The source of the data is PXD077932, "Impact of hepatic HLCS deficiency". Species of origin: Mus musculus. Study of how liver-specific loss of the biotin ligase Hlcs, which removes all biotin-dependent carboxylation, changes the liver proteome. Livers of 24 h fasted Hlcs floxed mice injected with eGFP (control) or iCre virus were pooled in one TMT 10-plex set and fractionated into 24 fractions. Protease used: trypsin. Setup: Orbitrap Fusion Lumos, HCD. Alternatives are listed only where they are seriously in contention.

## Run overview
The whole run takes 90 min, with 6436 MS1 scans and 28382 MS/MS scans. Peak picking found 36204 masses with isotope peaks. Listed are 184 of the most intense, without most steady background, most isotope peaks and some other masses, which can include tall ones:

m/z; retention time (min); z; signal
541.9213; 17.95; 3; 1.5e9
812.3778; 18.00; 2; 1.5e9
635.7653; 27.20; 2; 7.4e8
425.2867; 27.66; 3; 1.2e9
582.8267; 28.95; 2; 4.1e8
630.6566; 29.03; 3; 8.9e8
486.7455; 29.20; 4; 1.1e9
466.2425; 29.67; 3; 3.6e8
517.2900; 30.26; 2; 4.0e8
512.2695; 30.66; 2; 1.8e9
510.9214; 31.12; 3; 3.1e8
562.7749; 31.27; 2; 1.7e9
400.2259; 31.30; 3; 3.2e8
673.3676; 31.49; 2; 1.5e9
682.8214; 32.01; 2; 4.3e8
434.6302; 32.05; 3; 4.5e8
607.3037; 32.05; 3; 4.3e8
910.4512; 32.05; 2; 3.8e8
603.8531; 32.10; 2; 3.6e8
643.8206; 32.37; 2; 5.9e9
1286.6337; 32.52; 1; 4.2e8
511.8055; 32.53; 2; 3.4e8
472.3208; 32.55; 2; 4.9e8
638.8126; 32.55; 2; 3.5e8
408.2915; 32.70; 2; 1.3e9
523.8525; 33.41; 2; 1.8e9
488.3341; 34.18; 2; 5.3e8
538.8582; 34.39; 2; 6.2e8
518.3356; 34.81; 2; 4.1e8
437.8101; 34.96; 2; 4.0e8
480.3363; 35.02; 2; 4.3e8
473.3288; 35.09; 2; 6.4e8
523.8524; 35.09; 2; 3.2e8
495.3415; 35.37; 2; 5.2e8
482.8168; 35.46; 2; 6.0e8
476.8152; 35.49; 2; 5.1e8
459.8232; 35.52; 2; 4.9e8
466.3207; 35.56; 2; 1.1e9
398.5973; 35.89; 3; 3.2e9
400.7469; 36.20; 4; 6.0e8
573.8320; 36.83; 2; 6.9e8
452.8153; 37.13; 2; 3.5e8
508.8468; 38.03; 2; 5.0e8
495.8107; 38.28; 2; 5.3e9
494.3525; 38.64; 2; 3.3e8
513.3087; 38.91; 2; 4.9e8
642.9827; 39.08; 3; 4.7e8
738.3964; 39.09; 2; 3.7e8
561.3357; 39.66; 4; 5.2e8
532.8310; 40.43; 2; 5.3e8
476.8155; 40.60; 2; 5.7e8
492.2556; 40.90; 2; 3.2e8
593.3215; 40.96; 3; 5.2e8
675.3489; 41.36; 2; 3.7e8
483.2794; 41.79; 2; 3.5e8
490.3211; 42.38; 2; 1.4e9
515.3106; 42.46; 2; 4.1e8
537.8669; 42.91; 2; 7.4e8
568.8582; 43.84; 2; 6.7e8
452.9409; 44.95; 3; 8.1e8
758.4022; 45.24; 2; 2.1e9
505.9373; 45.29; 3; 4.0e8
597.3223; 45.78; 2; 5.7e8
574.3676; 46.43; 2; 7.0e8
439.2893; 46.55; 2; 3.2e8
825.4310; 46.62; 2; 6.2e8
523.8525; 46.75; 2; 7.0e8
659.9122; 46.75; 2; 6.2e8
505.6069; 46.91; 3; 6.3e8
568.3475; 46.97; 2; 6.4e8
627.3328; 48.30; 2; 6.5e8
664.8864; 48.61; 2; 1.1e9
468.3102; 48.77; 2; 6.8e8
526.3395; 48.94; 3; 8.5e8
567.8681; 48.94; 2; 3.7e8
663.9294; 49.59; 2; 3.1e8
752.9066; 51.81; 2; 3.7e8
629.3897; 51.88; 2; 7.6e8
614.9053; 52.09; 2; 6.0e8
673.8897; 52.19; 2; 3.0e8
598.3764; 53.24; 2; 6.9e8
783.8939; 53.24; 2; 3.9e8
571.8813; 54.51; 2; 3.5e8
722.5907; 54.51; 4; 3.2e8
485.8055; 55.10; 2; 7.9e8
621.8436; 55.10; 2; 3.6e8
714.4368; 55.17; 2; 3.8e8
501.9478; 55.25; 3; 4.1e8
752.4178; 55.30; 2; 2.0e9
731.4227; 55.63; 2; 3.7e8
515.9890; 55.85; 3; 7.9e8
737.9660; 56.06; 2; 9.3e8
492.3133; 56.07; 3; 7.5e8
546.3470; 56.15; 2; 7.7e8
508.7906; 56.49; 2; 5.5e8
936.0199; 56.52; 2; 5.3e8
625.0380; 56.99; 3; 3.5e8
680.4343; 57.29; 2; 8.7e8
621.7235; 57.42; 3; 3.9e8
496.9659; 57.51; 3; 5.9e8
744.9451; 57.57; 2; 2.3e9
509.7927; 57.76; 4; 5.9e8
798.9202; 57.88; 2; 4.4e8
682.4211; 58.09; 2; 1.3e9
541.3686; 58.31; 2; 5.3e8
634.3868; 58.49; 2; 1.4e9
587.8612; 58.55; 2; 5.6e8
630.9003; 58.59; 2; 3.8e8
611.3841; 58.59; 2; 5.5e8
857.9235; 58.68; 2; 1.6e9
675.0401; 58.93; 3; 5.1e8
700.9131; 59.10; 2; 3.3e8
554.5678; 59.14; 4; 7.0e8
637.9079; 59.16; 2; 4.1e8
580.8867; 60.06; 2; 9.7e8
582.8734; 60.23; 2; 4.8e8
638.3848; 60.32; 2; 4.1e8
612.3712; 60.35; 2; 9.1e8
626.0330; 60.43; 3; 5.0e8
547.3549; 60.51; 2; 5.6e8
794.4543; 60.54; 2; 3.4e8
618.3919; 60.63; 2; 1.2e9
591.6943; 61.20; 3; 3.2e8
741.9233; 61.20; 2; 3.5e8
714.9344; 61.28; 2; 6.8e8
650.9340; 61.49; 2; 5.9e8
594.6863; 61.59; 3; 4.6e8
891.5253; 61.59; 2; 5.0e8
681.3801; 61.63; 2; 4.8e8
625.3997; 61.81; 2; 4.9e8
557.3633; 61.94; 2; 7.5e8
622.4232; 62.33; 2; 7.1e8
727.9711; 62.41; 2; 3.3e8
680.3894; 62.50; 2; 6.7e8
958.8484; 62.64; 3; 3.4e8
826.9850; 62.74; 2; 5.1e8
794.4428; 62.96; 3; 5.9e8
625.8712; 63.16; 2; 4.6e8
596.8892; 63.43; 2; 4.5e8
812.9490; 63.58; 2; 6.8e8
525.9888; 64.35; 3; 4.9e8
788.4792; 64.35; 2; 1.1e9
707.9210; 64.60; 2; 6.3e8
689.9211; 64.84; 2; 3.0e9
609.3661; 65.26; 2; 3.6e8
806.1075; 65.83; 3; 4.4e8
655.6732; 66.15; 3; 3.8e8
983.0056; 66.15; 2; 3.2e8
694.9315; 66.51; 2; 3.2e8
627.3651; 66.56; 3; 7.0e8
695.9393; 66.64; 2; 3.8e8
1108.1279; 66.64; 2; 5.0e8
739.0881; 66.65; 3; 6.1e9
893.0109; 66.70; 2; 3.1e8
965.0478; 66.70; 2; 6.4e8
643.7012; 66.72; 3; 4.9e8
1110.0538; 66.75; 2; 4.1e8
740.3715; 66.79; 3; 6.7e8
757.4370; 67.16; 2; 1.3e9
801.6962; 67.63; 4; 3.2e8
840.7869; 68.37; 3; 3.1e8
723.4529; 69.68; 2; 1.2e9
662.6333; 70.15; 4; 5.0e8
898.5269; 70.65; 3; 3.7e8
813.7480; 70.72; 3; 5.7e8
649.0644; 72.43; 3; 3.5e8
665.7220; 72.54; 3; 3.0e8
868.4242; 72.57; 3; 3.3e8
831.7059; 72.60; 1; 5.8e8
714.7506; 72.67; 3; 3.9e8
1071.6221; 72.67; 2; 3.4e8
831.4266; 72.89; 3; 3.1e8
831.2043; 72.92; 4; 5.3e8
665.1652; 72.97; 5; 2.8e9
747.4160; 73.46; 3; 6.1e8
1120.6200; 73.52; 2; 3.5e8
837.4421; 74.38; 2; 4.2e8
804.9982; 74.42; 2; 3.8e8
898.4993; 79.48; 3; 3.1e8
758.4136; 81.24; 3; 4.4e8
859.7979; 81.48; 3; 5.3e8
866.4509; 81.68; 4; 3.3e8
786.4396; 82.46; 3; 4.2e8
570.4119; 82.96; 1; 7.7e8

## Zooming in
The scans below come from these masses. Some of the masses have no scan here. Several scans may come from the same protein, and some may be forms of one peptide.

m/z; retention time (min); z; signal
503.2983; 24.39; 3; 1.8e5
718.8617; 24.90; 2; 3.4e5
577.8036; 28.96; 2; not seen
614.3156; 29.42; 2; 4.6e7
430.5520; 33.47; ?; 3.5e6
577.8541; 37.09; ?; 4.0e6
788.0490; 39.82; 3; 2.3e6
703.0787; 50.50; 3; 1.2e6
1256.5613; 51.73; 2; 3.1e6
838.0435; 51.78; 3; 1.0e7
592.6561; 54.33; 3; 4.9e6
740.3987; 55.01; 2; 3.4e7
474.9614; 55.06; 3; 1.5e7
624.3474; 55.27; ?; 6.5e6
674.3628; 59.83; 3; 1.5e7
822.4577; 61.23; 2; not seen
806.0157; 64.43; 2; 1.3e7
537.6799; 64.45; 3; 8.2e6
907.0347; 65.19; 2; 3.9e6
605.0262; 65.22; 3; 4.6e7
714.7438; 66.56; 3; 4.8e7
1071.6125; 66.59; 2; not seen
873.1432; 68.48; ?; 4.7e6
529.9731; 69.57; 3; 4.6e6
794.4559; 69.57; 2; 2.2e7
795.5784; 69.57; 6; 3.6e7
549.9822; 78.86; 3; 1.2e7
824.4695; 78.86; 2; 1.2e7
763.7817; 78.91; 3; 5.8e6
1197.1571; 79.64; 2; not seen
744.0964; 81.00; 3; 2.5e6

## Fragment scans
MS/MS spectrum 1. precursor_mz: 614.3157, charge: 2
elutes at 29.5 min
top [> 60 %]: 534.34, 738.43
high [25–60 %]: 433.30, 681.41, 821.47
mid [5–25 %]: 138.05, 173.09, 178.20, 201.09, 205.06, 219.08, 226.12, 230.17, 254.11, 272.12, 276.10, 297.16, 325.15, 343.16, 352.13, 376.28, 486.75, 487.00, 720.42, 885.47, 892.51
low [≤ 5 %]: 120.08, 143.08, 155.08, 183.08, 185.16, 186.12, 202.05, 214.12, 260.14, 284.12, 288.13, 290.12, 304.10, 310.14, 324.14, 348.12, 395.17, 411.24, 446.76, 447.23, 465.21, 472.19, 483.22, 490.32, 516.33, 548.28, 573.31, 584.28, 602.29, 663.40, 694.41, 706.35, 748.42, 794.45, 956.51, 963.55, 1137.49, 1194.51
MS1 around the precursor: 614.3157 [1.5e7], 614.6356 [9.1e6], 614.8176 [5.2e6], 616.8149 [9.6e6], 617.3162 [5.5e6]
Likeliest peptide: EAAAM[Oxidation]GFTGK[TMT6plex]
How sure: 0.99
Protein: Citramalyl-CoA lyase, mitochondrial (Clybl, Q8R4N0)
Fragment matches: 120.08 imm F; 143.08 int. AA; 173.09 a2; 183.08 b2-H2O; 201.09 b2; 205.06 int. M[Oxidation]G; 214.12 int. AAA; 219.08 int. AM[Oxidation]; 230.17 cleaved tag; 254.11 b3-H2O; 272.12 b3; 276.10 int. AM[Oxidation]G; 290.12 int. AAM[Oxidation]; 325.15 b4-H2O; 343.16 b4; 352.13 int. M[Oxidation]GF; 376.28 y1; 433.30 y2; 472.19 b5-H2O; 483.22 b6-CH4SO; 516.33 y3-H2O; 534.34 y3; 663.40 y4-H2O; 681.41 y4; 720.42 y5-H2O; 738.43 y5; 821.47 y6-CH4SO; 885.47 y6; 892.51 y7-CH4SO; 956.51 y7; 963.55 y8-CH4SO

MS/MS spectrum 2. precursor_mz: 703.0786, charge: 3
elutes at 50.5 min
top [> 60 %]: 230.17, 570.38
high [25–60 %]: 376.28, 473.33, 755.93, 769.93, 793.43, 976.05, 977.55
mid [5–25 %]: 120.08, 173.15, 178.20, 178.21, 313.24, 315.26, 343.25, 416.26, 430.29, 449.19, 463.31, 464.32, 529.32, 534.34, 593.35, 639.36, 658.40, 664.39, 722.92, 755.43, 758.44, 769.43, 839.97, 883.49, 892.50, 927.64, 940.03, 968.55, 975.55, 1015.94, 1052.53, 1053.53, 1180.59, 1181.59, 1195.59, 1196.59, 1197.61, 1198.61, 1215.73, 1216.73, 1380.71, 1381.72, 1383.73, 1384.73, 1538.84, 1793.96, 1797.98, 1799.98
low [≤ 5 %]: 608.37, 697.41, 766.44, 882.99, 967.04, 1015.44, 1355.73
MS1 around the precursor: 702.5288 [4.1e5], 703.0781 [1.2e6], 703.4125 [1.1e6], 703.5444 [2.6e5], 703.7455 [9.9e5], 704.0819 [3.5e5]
Likeliest peptide: [TMT6plex]-LSYAEVC[Carbamidomethyl]QK[TMT6plex]PPK[TMT6plex]
How sure: 0.99
Protein: La-related protein 4 (Larp4, Q8BWW4)
Fragment matches: 230.17 cleaved tag; 315.26 a1; 343.25 b1; 376.28 y1; 430.29 b2; 464.32 y4^2+; 473.33 y2; 570.38 y3; 593.35 b3; 608.37 y6^2+; 664.39 b4; 697.41 parent-NH3^3+; 769.43 b9^2+; 793.43 b5; 882.99 y11^2+; 892.50 b6; 927.64 y4; 1052.53 b7; 1053.53 b7 iso1; 1180.59 b8; 1181.59 b8 iso1; 1215.73 y6; 1216.73 y6 iso1

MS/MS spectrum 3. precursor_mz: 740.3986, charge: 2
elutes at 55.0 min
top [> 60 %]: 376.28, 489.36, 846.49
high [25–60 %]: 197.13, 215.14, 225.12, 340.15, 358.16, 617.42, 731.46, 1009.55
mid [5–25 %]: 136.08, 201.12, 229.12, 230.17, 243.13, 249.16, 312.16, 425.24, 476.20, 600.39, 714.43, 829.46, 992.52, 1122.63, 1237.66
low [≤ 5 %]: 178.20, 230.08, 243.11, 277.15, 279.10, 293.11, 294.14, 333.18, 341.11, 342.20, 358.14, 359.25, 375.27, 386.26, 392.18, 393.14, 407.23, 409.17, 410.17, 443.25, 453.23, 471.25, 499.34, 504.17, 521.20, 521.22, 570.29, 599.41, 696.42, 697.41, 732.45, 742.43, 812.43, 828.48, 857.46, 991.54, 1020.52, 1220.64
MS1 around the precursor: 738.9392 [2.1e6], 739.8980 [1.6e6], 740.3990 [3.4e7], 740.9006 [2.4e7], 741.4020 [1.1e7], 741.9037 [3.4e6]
Likeliest peptide: ELDLYDNQIK[TMT6plex]
How sure: 0.99
Protein: Protein phosphatase 1 regulatory subunit 7 (Ppp1r7, Q3UM45)
Fragment matches: 136.08 imm Y; 201.12 int. LD-CO; 215.14 a2; 225.12 b2-H2O; 229.12 int. LD; 230.08 int. DN; 230.17 cleaved tag; 243.11 int. NQ; 243.13 b2; 249.16 int. LY-CO; 277.15 int. LY; 279.10 int. YD; 340.15 b3-H2O; 342.20 int. LDL; 358.14 int. DNQ; 358.16 b3; 359.25 y1-NH3; 376.28 y1; 392.18 int. DLY; 393.14 int. YDN; 443.25 a4; 453.23 b4-H2O; 471.25 b4; 489.36 y2; 521.20 int. YDNQ; 599.41 y3-H2O; 600.39 y3-NH3; 617.42 y3; 714.43 y4-NH3; 731.46 y4; 828.48 y5-H2O; 829.46 y5-NH3; 846.49 y5; 991.54 y6-H2O; 992.52 y6-NH3; 1009.55 y6; 1122.63 y7; 1220.64 y8-NH3; 1237.66 y8

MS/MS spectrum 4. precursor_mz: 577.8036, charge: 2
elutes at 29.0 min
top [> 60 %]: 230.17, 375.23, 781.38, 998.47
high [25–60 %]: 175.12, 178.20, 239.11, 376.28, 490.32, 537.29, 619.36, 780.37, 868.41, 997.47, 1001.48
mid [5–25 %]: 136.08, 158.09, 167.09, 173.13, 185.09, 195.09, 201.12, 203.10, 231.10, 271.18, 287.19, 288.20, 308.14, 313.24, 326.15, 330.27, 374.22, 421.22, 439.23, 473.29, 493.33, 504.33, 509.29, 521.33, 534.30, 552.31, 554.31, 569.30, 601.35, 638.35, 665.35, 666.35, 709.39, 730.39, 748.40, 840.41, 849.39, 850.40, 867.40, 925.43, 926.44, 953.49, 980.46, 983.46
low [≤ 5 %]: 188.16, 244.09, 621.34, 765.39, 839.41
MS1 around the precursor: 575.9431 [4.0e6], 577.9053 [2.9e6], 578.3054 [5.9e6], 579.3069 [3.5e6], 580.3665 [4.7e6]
Likeliest peptide: [TMT6plex]-GSYQDSLR
How sure: 0.99
Protein: Bile salt export pump (Abcb11, Q9QY30)
Fragment matches: 136.08 imm Y; 158.09 y1-NH3; 175.12 y1; 230.17 cleaved tag; 271.18 y2-NH3; 287.19 b1; 288.20 y2; 374.22 b2; 375.23 y3; 509.29 a3; 537.29 b3; 665.35 b4; 780.37 b5; 839.41 a6; 849.39 b6-H2O; 867.40 b6; 868.41 y7

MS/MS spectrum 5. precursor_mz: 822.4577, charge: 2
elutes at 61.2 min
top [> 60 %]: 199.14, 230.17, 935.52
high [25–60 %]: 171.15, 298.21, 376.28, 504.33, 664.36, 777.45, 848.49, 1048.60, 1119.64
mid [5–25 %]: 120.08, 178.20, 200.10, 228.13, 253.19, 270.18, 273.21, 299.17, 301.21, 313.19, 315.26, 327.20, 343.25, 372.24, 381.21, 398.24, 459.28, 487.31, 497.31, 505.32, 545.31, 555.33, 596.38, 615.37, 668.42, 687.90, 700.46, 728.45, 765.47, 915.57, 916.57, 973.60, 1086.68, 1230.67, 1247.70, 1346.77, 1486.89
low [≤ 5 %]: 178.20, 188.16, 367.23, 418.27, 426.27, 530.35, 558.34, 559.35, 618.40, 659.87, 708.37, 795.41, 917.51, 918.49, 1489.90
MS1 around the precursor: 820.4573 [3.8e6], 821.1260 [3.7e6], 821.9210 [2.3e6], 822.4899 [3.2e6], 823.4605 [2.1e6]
Likeliest peptide: [TMT6plex]-LSDYSLSLC[Carbamidomethyl]K[TMT6plex]
How sure: 0.90
Protein: UDP-glucuronosyltransferase (Ugt2b35, Q8BJL9)
Fragment matches: 230.17 cleaved tag; 315.26 a1; 343.25 b1; 376.28 y1; 545.31 b3; 708.37 b4; 795.41 b5

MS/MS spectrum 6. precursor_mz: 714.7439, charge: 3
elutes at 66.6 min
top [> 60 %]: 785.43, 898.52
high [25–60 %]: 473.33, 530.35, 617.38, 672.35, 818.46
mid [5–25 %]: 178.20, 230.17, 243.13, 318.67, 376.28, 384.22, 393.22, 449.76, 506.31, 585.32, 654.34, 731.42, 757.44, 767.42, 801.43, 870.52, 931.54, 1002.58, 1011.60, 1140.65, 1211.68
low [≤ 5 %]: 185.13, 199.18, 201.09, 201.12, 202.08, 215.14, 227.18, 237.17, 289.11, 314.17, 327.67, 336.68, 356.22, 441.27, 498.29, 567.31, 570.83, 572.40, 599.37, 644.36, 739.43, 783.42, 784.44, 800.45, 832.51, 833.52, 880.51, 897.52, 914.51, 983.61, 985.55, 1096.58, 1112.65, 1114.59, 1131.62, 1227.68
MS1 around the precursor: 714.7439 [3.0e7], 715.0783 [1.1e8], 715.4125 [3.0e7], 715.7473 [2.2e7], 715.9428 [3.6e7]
Likeliest peptide: [TMT6plex]-GPGGSSLLIEALSNSGPK[TMT6plex]
How sure: 0.99
Protein: Translational activator of cytochrome c oxidase 1 (Taco1, Q8K0Z7)
Fragment matches: 185.13 int. AL; 199.18 int. LL-CO; 201.09 int. EA; 201.12 int. SL; 202.08 int. SN; 215.14 int. IE-CO; 227.18 int. LL; 230.17 cleaved tag; 237.17 y2^2+; 243.13 int. IE; 289.11 int. SNS; 314.17 int. IEA; 356.22 int. LIE; 376.28 y1; 441.27 b3; 473.33 y2; 498.29 b4; 530.35 y3; 567.31 b5-H2O; 585.32 b5; 599.37 y4-H2O; 617.38 y4; 644.36 a6; 654.34 b6-H2O; 672.35 b6; 731.42 y5; 757.44 a7; 767.42 b7-H2O; 785.43 b7; 800.45 y6-H2O; 801.43 y6-NH3; 818.46 y6; 870.52 a8; 880.51 b8-H2O; 898.52 b8; 914.51 y7-NH3; 931.54 y7; 983.61 a9; 985.55 y8-NH3; 1002.58 y8; 1011.60 b9; 1112.65 a10; 1114.59 y9-NH3; 1131.62 y9; 1140.65 b10; 1211.68 b11; 1227.68 y10-NH3

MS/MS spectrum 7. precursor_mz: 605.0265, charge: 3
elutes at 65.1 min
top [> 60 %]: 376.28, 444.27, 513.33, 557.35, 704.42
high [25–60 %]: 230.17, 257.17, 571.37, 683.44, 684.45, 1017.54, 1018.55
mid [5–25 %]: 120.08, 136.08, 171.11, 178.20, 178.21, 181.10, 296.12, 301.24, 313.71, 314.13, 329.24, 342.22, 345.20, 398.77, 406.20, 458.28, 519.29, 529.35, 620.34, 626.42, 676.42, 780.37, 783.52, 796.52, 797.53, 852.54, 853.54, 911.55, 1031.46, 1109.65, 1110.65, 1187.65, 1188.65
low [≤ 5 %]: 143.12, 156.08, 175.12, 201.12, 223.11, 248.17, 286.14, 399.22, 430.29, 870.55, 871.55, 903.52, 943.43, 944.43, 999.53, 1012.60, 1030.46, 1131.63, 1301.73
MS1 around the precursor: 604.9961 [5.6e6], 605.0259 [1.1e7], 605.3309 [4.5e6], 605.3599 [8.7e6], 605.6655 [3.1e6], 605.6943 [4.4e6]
Likeliest peptide: [TMT6plex]-VDLFPTDIGLHK[TMT6plex]
How sure: 0.99
Protein: Protein-glutamine gamma-glutamyltransferase 2 (Tgm2, P21981)
Fragment matches: 120.08 imm F; 143.12 int. IG-CO; 171.11 int. IG; 230.17 cleaved tag; 257.17 y2^2+; 286.14 int. DIG; 296.12 int. PTD-H2O; 301.24 a1; 313.71 y3^2+; 314.13 int. PTD; 329.24 b1; 342.22 y4^2+; 376.28 y1; 398.77 y5^2+; 399.22 int. DIGL; 444.27 b2; 513.33 y2; 529.35 a3; 557.35 b3; 626.42 y3; 676.42 a4; 683.44 y4; 704.42 b4; 796.52 y5; 797.53 y5 iso1; 911.55 y6; 999.53 b7-H2O; 1012.60 y7; 1017.54 b7; 1109.65 y8; 1187.65 b9
Probably co-isolated: [TMT6plex]-DIILVSYC[Carbamidomethyl]TLGSSR, charge 3, m/z 605.00; its peaks: 175.12 y1; 406.20 y4; 458.28 b2; 519.29 y5; 571.37 b3; 620.34 y6; 684.45 b4; 780.37 y7; 783.52 b5; 870.55 b6; 943.43 y8; 1030.46 y9

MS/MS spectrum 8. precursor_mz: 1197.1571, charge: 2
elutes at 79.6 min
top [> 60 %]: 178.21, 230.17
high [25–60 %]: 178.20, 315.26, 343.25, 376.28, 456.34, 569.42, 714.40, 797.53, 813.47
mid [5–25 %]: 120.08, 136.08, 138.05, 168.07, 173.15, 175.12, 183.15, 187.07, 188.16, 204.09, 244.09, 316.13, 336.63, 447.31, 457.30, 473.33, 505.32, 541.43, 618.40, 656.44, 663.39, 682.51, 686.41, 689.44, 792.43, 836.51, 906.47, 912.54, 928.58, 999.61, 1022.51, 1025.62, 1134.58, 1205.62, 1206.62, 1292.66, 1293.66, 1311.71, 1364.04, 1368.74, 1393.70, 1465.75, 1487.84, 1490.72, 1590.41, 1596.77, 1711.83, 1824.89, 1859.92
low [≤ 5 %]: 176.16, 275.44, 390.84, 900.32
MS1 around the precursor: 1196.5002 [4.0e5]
Likeliest peptide: [TMT6plex]-ILLLDMATSALDNESEAK[TMT6plex] as its M+1 isotope
How sure: 0.99
Protein: Bile salt export pump (Abcb11, Q9QY30)
Fragment matches: 230.17 cleaved tag; 315.26 a1; 343.25 b1; 376.28 y1; 447.31 y2; 456.34 b2; 541.43 a3; 569.42 b3; 663.39 y4; 682.51 b4; 792.43 y5; 797.53 b5; 906.47 y6; 928.58 b6; 999.61 b7; 1134.58 y8; 1205.62 y9; 1206.62 y9 iso1; 1292.66 y10; 1293.66 y10 iso1; 1393.70 y11

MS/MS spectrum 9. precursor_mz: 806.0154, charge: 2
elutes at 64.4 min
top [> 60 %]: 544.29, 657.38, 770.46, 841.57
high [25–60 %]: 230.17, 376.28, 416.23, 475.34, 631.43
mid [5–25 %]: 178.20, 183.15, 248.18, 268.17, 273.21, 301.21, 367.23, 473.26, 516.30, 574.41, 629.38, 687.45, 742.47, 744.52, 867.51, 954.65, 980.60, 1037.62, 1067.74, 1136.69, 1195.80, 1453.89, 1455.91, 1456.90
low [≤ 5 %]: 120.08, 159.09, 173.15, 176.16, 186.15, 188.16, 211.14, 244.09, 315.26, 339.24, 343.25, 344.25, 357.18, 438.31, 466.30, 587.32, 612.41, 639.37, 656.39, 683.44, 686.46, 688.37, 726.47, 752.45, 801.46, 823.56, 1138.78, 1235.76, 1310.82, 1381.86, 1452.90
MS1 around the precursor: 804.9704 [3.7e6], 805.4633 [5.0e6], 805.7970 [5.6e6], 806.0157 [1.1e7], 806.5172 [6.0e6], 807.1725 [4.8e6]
Likeliest peptide: [TMT6plex]-ADGALLPIGVVK[TMT6plex]
How sure: 0.99
Protein: Intercellular adhesion molecule 1 (Icam1, P13597)
Fragment matches: 183.15 int. LP-CO; 211.14 int. LP; 230.17 cleaved tag; 244.09 int. DGA; 268.17 int. PIG; 273.21 a1; 301.21 b1; 357.18 int. DGAL; 367.23 int. PIGV; 376.28 y1; 416.23 b2; 466.30 int. PIGVV; 473.26 b3; 475.34 y2; 516.30 a4; 544.29 b4; 574.41 y3; 629.38 a5; 631.43 y4; 639.37 b5-H2O; 657.38 b5; 742.47 a6; 744.52 y5; 752.45 b6-H2O; 770.46 b6; 841.57 y6; 867.51 b7; 954.65 y7; 980.60 b8; 1037.62 b9; 1067.74 y8; 1136.69 b10; 1138.78 y9; 1195.80 y10; 1235.76 b11; 1310.82 y11

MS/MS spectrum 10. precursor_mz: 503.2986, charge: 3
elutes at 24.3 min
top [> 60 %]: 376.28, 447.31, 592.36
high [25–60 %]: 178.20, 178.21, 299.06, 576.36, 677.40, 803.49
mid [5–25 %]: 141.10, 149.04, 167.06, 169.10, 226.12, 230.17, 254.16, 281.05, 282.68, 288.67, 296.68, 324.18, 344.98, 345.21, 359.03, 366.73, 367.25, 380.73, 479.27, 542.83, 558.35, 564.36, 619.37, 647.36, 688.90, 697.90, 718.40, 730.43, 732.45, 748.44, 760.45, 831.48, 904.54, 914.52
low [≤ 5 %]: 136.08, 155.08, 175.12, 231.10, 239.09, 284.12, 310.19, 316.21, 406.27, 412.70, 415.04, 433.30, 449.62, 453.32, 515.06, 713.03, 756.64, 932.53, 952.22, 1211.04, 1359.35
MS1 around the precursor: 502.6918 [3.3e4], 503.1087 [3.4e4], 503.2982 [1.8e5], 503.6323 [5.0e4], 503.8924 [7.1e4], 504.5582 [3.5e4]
Likeliest peptide: IPRPQPAATEAK[TMT6plex]
How sure: 0.99
Protein: La-related protein 4 (Larp4, Q8BWW4)
Fragment matches: 141.10 int. PA-CO; 169.10 int. PA; 175.12 b3-H2O^2+; 226.12 int. PQ; 230.17 cleaved tag; 231.10 int. TE; 254.16 int. PR; 296.68 b5^2+; 345.21 b6^2+; 367.25 b3; 376.28 y1; 380.73 b7^2+; 447.31 y2; 479.27 int. PRPQ; 558.35 y3-H2O; 564.36 a5; 576.36 y3; 592.36 b5; 647.36 int. PRPQPA; 677.40 y4; 688.90 y11-H2O^2+; 697.90 y11^2+; 730.43 y5-H2O; 732.45 a7; 748.44 y5; 760.45 b7; 803.49 a8; 831.48 b8; 904.54 a9; 914.52 b9-H2O; 932.53 b9

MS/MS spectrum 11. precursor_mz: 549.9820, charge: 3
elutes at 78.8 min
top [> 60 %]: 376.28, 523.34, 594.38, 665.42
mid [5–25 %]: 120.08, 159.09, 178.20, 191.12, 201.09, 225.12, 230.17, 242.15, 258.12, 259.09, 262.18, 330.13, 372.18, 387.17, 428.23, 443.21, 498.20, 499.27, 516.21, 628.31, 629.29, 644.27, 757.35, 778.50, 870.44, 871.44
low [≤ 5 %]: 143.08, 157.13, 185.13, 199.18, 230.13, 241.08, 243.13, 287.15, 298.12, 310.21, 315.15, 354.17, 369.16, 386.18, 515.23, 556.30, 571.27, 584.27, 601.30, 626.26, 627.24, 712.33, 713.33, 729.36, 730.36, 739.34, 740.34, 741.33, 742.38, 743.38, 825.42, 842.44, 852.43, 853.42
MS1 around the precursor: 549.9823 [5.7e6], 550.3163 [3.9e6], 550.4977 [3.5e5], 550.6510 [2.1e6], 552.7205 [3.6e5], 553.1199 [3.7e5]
Likeliest peptide: IQWAEELIAAFK[TMT6plex]
How sure: 0.99
Protein: Citramalyl-CoA lyase, mitochondrial (Clybl, Q8R4N0)
Fragment matches: 120.08 imm F; 143.08 int. AA; 157.13 int. IA-CO; 159.09 imm W; 185.13 int. IA; 201.09 int. AE; 225.12 b2-NH3; 230.13 int. WA-CO; 230.17 cleaved tag; 241.08 int. EE-H2O; 242.15 b2; 243.13 int. EL; 258.12 int. WA; 259.09 int. EE; 262.18 y2^2+; 287.15 int. QW-CO; 315.15 int. QW; 330.13 int. AEE; 354.17 int. EEL-H2O; 369.16 int. WAE-H2O; 372.18 int. EEL; 376.28 y1; 386.18 int. QWA; 387.17 int. WAE; 428.23 b3; 443.21 int. AEEL; 499.27 b4; 515.23 int. QWAE; 516.21 int. WAEE; 523.34 y2; 594.38 y3; 628.31 b5; 665.42 y4; 729.36 a6; 739.34 b6-H2O; 757.35 b6; 778.50 y5; 842.44 a7; 852.43 b7-H2O; 870.44 b7

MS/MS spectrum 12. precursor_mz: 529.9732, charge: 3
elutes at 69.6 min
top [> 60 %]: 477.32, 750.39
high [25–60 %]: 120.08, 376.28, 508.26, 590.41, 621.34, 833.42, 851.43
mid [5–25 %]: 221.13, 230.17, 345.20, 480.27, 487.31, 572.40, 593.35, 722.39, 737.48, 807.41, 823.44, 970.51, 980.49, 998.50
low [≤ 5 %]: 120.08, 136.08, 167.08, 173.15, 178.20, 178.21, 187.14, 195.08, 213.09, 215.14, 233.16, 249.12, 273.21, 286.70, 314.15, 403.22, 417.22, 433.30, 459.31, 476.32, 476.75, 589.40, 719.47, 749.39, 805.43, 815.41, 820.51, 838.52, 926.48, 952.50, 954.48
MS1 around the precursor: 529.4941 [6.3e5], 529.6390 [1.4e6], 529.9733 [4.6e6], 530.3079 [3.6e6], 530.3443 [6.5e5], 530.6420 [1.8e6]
Likeliest peptide: [TMT6plex]-DYLETFLTK[TMT6plex]
How sure: 0.99
Protein: UDP-glucuronosyltransferase (Ugt2b35, Q8BJL9)
Fragment matches: 120.08 imm F; 136.08 imm Y; 187.14 int. LT-CO; 215.14 int. LT; 221.13 int. TF-CO; 230.17 cleaved tag; 249.12 int. TF; 286.70 y3-H2O^2+; 345.20 b1; 376.28 y1; 459.31 y2-H2O; 477.32 y2; 480.27 a2; 508.26 b2; 572.40 y3-H2O; 590.41 y3; 593.35 a3; 621.34 b3; 719.47 y4-H2O; 722.39 a4; 737.48 y4; 750.39 b4; 820.51 y5-H2O; 823.44 a5; 833.42 b5-H2O; 838.52 y5; 851.43 b5; 970.51 a6; 980.49 b6-H2O; 998.50 b6

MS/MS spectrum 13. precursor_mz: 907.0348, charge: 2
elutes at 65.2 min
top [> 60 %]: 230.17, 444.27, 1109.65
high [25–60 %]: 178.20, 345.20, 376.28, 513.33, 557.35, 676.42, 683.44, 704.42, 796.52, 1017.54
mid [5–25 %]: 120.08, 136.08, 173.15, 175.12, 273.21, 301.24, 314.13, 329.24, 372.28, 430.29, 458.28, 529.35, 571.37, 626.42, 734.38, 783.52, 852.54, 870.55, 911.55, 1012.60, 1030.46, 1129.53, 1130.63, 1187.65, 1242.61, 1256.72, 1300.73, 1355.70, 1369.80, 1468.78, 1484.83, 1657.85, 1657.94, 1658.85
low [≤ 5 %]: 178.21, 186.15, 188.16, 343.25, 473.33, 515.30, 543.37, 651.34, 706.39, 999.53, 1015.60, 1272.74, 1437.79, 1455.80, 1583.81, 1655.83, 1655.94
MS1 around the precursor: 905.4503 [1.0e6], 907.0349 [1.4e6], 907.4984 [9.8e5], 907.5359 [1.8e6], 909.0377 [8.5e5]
Same neutral mass as scan 7, in a different charge state and at about the same time. The peaks in common include that scan's y1, y2, y3, y4, y5, y6, y7 and y8.
Likeliest peptide: [TMT6plex]-VDLFPTDIGLHK[TMT6plex]
How sure: 0.99
Protein: Protein-glutamine gamma-glutamyltransferase 2 (Tgm2, P21981)
Fragment matches: 120.08 imm F; 230.17 cleaved tag; 301.24 a1; 314.13 int. PTD; 329.24 b1; 376.28 y1; 444.27 b2; 513.33 y2; 529.35 a3; 557.35 b3; 626.42 y3; 676.42 a4; 683.44 y4; 704.42 b4; 796.52 y5; 911.55 y6; 999.53 b7-H2O; 1012.60 y7; 1017.54 b7; 1109.65 y8; 1130.63 b8; 1187.65 b9; 1256.72 y9; 1272.74 a10; 1300.73 b10; 1369.80 y10; 1437.79 b11; 1484.83 y11
Probably co-isolated: [TMT6plex]-DIILVSYC[Carbamidomethyl]TLGSSR, charge 2, m/z 906.99; its peaks: 175.12 y1; 458.28 b2; 571.37 b3; 783.52 b5; 870.55 b6; 1030.46 y9; 1129.53 y10; 1242.61 y11; 1355.70 y12; 1468.78 y13

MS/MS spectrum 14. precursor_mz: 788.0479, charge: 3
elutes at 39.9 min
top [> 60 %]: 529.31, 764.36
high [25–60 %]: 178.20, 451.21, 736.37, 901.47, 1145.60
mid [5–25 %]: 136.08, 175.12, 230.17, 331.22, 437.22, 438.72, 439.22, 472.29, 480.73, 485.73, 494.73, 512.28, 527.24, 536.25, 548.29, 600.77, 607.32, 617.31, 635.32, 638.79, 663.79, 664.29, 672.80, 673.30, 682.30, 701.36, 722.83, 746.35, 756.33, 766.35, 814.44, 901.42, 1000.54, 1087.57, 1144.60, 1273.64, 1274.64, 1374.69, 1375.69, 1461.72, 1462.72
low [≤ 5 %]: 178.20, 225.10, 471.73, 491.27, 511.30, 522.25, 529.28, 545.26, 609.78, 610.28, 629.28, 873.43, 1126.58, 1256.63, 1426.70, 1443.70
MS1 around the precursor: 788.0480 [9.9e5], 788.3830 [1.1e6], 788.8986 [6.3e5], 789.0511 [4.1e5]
Likeliest peptide: [TMT6plex]-SSSGSEHSTEGSVSLGDGPLSR
How sure: 0.99
Protein: La-related protein 4 (Larp4, Q8BWW4)
Fragment matches: 175.12 y1; 225.10 int. HS; 230.17 cleaved tag; 451.21 b7^2+; 472.29 y4; 485.73 b8-H2O^2+; 491.27 b3; 494.73 b8^2+; 511.30 y5-H2O; 512.28 y5-NH3; 529.31 y5; 536.25 b9-H2O^2+; 545.26 b9^2+; 548.29 b4; 600.77 b10-H2O^2+; 607.32 a5; 609.78 b10^2+; 610.28 b10^2+ iso1; 617.31 b5-H2O; 629.28 b11-H2O^2+; 635.32 b5; 672.80 b12-H2O^2+; 673.30 b12-H2O^2+ iso1; 701.36 y7; 736.37 a6; 746.35 b6-H2O; 764.36 b6; 814.44 y8; 873.43 a7; 901.42 b7; 901.47 y9; 1000.54 y10; 1087.57 y11; 1126.58 y12-H2O; 1144.60 y12; 1145.60 y12 iso1; 1273.64 y13; 1374.69 y14; 1375.69 y14 iso1; 1443.70 y15-H2O; 1461.72 y15; 1462.72 y15 iso1

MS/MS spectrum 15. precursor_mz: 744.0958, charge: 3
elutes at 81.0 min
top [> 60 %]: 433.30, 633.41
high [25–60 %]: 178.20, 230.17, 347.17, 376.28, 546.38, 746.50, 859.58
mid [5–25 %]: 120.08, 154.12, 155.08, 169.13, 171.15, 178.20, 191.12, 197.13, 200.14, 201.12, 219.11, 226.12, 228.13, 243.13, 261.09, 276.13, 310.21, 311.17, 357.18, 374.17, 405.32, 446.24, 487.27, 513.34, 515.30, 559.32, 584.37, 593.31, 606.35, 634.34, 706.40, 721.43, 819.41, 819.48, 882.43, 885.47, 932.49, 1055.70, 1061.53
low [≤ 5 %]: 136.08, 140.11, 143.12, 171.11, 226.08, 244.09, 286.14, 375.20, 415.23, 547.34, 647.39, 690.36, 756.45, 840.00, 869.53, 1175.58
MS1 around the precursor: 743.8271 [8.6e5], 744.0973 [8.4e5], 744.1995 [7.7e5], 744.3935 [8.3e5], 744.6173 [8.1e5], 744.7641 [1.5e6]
Likeliest peptide: AFQVLMELENPVLISLGK[TMT6plex]
How sure: 0.99
Protein: Phospholysine phosphohistidine inorganic pyrophosphate phosphatase (Lhpp, Q9D7I5)
Fragment matches: 120.08 imm F; 143.12 int. LG-CO; 169.13 int. PV-CO; 171.11 int. LG; 191.12 a2; 197.13 int. PV; 200.14 int. QV-CO; 201.12 int. IS; 219.11 b2; 226.08 int. EN-H2O; 228.13 int. QV; 230.17 cleaved tag; 243.13 int. EL; 244.09 int. EN; 261.09 int. ME; 276.13 int. FQ; 310.21 int. PVL; 311.17 int. NPV; 347.17 b3; 357.18 int. LEN; 374.17 int. LME; 375.20 int. FQV; 376.28 y1; 433.30 y2; 446.24 b4; 546.38 y3; 559.32 b5; 633.41 y4; 690.36 b6; 746.50 y5; 819.41 b7; 859.58 y6; 932.49 b8; 1055.70 y8; 1061.53 b9; 1175.58 b10

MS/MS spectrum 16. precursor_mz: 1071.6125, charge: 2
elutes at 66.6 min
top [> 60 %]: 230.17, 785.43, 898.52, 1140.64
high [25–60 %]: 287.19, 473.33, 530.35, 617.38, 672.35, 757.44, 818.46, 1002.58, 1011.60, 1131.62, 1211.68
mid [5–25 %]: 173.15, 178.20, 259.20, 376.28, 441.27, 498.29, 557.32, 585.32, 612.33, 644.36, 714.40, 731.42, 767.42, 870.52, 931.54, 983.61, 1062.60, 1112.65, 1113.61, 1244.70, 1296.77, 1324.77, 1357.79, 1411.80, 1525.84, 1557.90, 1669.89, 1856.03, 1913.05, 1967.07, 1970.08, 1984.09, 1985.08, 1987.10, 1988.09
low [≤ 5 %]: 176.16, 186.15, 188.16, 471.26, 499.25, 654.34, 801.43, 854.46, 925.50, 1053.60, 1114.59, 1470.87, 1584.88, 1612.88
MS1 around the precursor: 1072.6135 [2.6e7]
Same neutral mass as scan 6, at another charge and at about the same time. Recurring here: scan 6's y2, y3, y4, y5, y6, y7, y8 and y9.
Likeliest peptide: [TMT6plex]-GPGGSSLLIEALSNSGPK[TMT6plex]
How sure: 0.99
Protein: Translational activator of cytochrome c oxidase 1 (Taco1, Q8K0Z7)
Fragment matches: 230.17 cleaved tag; 259.20 a1; 287.19 b1; 376.28 y1; 441.27 b3; 473.33 y2; 498.29 b4; 499.25 int. PGGSSL; 530.35 y3; 557.32 a5; 585.32 b5; 617.38 y4; 644.36 a6; 654.34 b6-H2O; 672.35 b6; 714.40 y5-NH3; 731.42 y5; 757.44 a7; 767.42 b7-H2O; 785.43 b7; 801.43 y6-NH3; 818.46 y6; 870.52 a8; 898.52 b8; 931.54 y7; 983.61 a9; 1002.58 y8; 1011.60 b9; 1062.60 parent-H2O^2+; 1112.65 a10; 1113.61 y9-H2O; 1114.59 y9-NH3; 1131.62 y9; 1140.64 b10; 1211.68 b11; 1244.70 y10; 1296.77 a12; 1324.77 b12; 1357.79 y11; 1411.80 b13; 1470.87 y12; 1525.84 b14; 1557.90 y13; 1584.88 a15; 1612.88 b15; 1669.89 b16; 1856.03 y17

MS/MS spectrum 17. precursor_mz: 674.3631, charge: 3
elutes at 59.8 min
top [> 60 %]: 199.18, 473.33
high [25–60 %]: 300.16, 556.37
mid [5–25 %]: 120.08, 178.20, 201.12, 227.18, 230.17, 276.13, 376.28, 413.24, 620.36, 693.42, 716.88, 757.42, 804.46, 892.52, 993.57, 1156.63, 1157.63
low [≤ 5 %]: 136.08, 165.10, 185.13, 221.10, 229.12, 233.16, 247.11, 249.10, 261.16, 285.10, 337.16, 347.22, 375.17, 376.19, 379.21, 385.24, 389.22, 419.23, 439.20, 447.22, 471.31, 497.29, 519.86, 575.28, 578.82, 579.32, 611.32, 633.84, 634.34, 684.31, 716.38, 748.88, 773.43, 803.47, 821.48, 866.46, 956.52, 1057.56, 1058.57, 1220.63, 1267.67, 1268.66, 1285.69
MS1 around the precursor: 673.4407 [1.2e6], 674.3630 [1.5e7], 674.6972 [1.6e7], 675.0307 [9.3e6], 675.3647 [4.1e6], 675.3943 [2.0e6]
Likeliest peptide: unknown

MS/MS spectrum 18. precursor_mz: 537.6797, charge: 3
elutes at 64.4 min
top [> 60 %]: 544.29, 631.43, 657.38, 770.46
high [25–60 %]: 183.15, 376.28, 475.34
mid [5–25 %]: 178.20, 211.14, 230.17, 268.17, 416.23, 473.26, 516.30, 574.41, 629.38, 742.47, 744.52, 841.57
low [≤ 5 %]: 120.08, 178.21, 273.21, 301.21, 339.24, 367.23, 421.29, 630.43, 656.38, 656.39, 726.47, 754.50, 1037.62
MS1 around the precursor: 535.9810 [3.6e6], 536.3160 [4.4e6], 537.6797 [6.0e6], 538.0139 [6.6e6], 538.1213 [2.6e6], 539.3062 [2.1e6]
The same neutral mass as scan 9, at another charge and at about the same time. Recurring here: scan 9's b6, b9, y1, y2, y3, y4, y5 and y6.
Likeliest peptide: [TMT6plex]-ADGALLPIGVVK[TMT6plex]
How sure: 0.99
Protein: Intercellular adhesion molecule 1 (Icam1, P13597)
Fragment matches: 183.15 int. LP-CO; 211.14 int. LP; 230.17 cleaved tag; 268.17 int. PIG; 273.21 a1; 301.21 b1; 367.23 int. PIGV; 376.28 y1; 416.23 b2; 421.29 y6^2+; 473.26 b3; 475.34 y2; 516.30 a4; 544.29 b4; 574.41 y3; 629.38 a5; 631.43 y4; 657.38 b5; 742.47 a6; 744.52 y5; 770.46 b6; 841.57 y6; 1037.62 b9

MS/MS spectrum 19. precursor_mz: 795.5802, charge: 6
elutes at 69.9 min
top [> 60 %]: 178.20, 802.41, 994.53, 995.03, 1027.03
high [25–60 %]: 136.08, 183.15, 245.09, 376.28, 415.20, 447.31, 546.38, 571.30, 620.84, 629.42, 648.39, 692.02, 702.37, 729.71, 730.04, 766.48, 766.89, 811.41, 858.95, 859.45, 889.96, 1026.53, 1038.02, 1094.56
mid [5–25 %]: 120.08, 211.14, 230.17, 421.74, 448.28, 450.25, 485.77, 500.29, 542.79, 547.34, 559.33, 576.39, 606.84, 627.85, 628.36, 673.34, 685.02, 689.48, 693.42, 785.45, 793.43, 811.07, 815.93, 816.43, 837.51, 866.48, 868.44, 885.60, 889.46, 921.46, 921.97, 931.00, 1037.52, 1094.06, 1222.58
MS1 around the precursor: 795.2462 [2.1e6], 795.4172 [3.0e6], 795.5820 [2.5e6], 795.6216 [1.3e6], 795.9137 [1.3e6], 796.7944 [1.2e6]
Likeliest peptide: [TMT6plex]-AFVTHGGANGLYEAIHHGIPMIGIPLFSEQHDN[Deamidated]IAHM[Oxidation]VAK[TMT6plex]
How sure: 0.60
Close rivals: [TMT6plex]-AFVTHGGANGLYEAIHHGIPMIGIPLFSEQ[Deamidated]HDNIAHM[Oxidation]VAK[TMT6plex] (0.20); [TMT6plex]-AFVTHGGANGLYEAIHHGIPMIGIPLFSEQHDNIAHM[Oxidation]VAK[TMT6plex] as its M+1 isotope (0.05)
Protein: UDP-glucuronosyltransferase (Ugt2b35, Q8BJL9)
Fragment matches, taking the likeliest candidate: 120.08 imm F; 136.08 imm Y; 230.17 cleaved tag; 376.28 y1; 421.74 b6^2+; 447.31 y2; 448.28 b2; 450.25 b7^2+; 485.77 b8^2+; 542.79 b9^2+; 546.38 y3; 547.34 b3; 571.30 b10^2+; 629.42 y4-CH4SO; 648.39 b4; 693.42 y4; 766.48 y5-CH4SO; 785.45 b5; 837.51 y6-CH4SO

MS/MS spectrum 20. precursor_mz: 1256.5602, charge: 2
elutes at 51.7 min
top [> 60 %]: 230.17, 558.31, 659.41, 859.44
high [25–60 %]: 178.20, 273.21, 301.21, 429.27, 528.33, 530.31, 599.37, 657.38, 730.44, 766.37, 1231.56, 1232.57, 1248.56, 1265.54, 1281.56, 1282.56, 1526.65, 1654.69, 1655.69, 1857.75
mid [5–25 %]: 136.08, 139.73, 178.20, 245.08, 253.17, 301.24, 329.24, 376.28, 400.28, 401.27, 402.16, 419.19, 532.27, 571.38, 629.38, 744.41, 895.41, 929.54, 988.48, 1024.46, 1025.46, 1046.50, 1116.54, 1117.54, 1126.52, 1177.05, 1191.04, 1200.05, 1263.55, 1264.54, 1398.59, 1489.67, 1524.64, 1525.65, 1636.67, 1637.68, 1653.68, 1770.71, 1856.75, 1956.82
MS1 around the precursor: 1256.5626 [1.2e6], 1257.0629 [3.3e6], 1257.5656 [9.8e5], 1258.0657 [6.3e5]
Likeliest peptide: [TMT6plex]-AQEVSDEGADQEEEAYLRED
How sure: 0.99
Protein: Diablo IAP-binding mitochondrial protein (Diablo, Q9JIQ3)
Fragment matches: 136.08 imm Y; 230.17 cleaved tag; 245.08 y2-H2O; 273.21 a1; 301.21 b1; 401.27 a2; 402.16 y3-NH3; 419.19 y3; 429.27 b2; 530.31 a3; 532.27 y4; 558.31 b3; 629.38 a4; 657.38 b4; 744.41 b5; 766.37 y6; 859.44 b6; 895.41 y7; 988.48 b7; 1024.46 y8; 1025.46 y8 iso1; 1116.54 b9; 1117.54 b9 iso1; 1231.56 b10; 1263.55 y10-H2O; 1264.54 y10-NH3; 1265.54 y10-NH3 iso1; 1281.56 y10; 1524.64 y13; 1636.67 y14-NH3; 1637.68 y14-NH3 iso1; 1653.68 y14

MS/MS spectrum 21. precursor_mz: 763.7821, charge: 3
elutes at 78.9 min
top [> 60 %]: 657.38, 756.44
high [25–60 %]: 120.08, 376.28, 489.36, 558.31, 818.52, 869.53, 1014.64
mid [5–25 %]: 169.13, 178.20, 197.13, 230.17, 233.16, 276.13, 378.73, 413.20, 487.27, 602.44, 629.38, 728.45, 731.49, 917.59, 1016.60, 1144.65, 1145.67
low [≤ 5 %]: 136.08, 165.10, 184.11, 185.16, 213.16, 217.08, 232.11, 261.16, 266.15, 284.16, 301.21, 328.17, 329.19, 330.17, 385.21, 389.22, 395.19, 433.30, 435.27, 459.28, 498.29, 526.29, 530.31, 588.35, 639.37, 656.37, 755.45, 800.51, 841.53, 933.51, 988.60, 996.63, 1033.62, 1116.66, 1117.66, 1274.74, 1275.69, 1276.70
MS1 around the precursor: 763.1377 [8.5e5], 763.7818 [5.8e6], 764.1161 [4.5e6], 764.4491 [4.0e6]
Likeliest peptide: [TMT6plex]-AGEAVVLFQMPVSELLK[TMT6plex]
How sure: 0.99
Protein: Beta-mannosidase (Manba, Q8K2I4)
Fragment matches: 120.08 imm F; 169.13 int. PV-CO; 185.16 int. VL-CO; 197.13 int. PV; 213.16 int. VL; 217.08 int. SE; 230.17 cleaved tag; 233.16 int. LF-CO; 261.16 int. LF; 266.15 int. PVS-H2O; 276.13 int. FQ; 284.16 int. PVS; 301.21 b1; 328.17 int. MPV; 330.17 int. SEL; 376.28 y1; 389.22 int. LFQ; 413.20 int. PVSE; 459.28 a3; 487.27 b3; 489.36 y2; 526.29 int. PVSEL; 530.31 a4; 558.31 b4; 602.44 y3; 629.38 a5; 639.37 b5-H2O; 657.38 b5; 728.45 a6; 731.49 y4; 756.44 b6; 800.51 y5-H2O; 818.52 y5; 841.53 a7; 869.53 b7; 917.59 y6; 988.60 a8; 996.63 y7-H2O; 1014.64 y7; 1016.60 b8; 1116.66 a9; 1117.66 a9 iso1; 1144.65 b9; 1145.67 b9 iso1; 1275.69 b10; 1276.70 b10 iso1

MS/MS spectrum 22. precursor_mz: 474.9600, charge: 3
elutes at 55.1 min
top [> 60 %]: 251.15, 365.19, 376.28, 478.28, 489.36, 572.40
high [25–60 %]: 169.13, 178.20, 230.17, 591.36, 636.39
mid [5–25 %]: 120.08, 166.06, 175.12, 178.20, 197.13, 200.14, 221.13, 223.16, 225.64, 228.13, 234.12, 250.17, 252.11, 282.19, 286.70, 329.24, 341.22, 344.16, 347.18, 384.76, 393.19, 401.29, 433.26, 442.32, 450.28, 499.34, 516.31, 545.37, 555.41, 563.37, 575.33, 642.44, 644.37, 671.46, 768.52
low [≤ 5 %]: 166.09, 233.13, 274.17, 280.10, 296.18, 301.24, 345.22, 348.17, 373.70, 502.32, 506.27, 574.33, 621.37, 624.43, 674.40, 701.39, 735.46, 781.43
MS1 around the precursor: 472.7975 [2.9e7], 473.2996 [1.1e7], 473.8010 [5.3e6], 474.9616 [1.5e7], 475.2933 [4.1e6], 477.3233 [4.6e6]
Likeliest peptide: [TMT6plex]-VLLSHQDLLR
How sure: 0.90
Protein: C-type lectin domain family 4 member G (Clec4g, Q8BNX1)
Fragment matches: 175.12 y1; 230.17 cleaved tag; 301.24 a1; 329.24 b1; 401.29 y3; 442.32 b2; 516.31 y4; 555.41 b3; 624.43 b4-H2O; 642.44 b4; 644.37 y5; 781.43 y6

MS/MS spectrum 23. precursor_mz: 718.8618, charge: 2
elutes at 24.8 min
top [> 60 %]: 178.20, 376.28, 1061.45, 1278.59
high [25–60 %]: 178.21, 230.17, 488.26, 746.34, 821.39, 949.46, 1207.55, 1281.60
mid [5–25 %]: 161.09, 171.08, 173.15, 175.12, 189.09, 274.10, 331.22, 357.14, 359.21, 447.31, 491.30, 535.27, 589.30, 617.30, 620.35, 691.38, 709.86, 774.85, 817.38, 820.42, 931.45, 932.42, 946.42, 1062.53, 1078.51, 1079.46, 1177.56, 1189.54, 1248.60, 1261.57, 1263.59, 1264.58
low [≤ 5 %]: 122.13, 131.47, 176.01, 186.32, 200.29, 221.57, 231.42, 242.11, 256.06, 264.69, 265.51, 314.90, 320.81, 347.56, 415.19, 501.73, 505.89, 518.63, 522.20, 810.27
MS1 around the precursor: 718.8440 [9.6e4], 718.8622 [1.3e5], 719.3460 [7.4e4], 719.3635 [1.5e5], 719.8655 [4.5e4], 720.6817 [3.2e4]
Likeliest peptide: [TMT6plex]-EEEEAEDK[TMT6plex]
How sure: 0.99
Protein: Calreticulin (Calr, P14211)
Fragment matches: 230.17 cleaved tag; 331.22 a1; 359.21 b1; 376.28 y1; 488.26 b2; 491.30 y2; 589.30 a3; 617.30 b3; 620.35 y3; 691.38 y4; 709.86 parent-H2O^2+; 746.34 b4; 817.38 b5; 820.42 y5; 931.45 y6-H2O; 946.42 b6; 1061.45 b7; 1078.51 y7

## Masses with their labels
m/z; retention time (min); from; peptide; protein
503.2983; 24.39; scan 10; IPRPQPAATEAK[TMT6plex]; Larp4
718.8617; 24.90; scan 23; [TMT6plex]-EEEEAEDK[TMT6plex]; Calr
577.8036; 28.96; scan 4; [TMT6plex]-GSYQDSLR; Abcb11
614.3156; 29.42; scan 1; EAAAM[Oxidation]GFTGK[TMT6plex]; Clybl
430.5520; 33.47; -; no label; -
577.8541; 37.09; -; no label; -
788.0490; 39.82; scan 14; [TMT6plex]-SSSGSEHSTEGSVSLGDGPLSR; Larp4
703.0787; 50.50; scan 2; [TMT6plex]-LSYAEVC[Carbamidomethyl]QK[TMT6plex]PPK[TMT6plex]; Larp4
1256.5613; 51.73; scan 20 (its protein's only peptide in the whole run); [TMT6plex]-AQEVSDEGADQEEEAYLRED; Diablo (rests on one peptide)
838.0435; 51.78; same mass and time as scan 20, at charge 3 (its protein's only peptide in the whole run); [TMT6plex]-AQEVSDEGADQEEEAYLRED; Diablo (rests on one peptide)
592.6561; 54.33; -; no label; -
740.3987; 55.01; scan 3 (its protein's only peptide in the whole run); ELDLYDNQIK[TMT6plex]; Ppp1r7 (rests on one peptide)
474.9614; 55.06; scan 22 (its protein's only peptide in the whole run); [TMT6plex]-VLLSHQDLLR; Clec4g (rests on one peptide)
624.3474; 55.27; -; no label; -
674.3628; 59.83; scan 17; no label; -
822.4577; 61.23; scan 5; [TMT6plex]-LSDYSLSLC[Carbamidomethyl]K[TMT6plex]; Ugt2b35
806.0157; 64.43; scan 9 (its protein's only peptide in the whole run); [TMT6plex]-ADGALLPIGVVK[TMT6plex]; Icam1 (rests on one peptide)
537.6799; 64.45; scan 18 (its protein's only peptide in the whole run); [TMT6plex]-ADGALLPIGVVK[TMT6plex]; Icam1 (rests on one peptide)
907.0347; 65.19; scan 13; [TMT6plex]-VDLFPTDIGLHK[TMT6plex]; Tgm2
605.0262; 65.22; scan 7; [TMT6plex]-VDLFPTDIGLHK[TMT6plex]; Tgm2
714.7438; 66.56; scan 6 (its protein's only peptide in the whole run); [TMT6plex]-GPGGSSLLIEALSNSGPK[TMT6plex]; Taco1 (rests on one peptide)
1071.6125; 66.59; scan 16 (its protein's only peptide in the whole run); [TMT6plex]-GPGGSSLLIEALSNSGPK[TMT6plex]; Taco1 (rests on one peptide)
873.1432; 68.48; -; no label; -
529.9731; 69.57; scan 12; [TMT6plex]-DYLETFLTK[TMT6plex]; Ugt2b35
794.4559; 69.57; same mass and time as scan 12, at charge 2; [TMT6plex]-DYLETFLTK[TMT6plex]; Ugt2b35
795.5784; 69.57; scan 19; [TMT6plex]-AFVTHGGANGLYEAIHHGIPMIGIPLFSEQHDN[Deamidated]IAHM[Oxidation]VAK[TMT6plex] (uncertain); Ugt2b35
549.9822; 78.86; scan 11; IQWAEELIAAFK[TMT6plex]; Clybl
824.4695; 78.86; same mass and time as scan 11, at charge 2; IQWAEELIAAFK[TMT6plex]; Clybl
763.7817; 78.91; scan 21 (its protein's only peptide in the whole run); [TMT6plex]-AGEAVVLFQMPVSELLK[TMT6plex]; Manba (rests on one peptide)
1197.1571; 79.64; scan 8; [TMT6plex]-ILLLDMATSALDNESEAK[TMT6plex] as its M+1 isotope; Abcb11
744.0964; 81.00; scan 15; AFQVLMELENPVLISLGK[TMT6plex]; Lhpp

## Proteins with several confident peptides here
- Scans 1 and 11: 2 peptides of Citramalyl-CoA lyase, mitochondrial (Clybl, Q8R4N0). These scans cover residues 258-267 and 289-300 of its 338 residues.
- Scans 2, 10 and 14: 3 peptides of La-related protein 4 (Larp4, Q8BWW4). These scans cover residues 376-397, 455-466 and 612-623 of its 719 residues.
- Scans 4 and 8: 2 peptides of Bile salt export pump (Abcb11, Q9QY30). These scans cover residues 579-596 and 687-694 of its 1321 residues.
- Scans 5, 12 and 19: 3 peptides of UDP-glucuronosyltransferase (Ugt2b35, Q8BJL9). These scans cover residues 84-92, 119-128 and 370-409 of its 529 residues.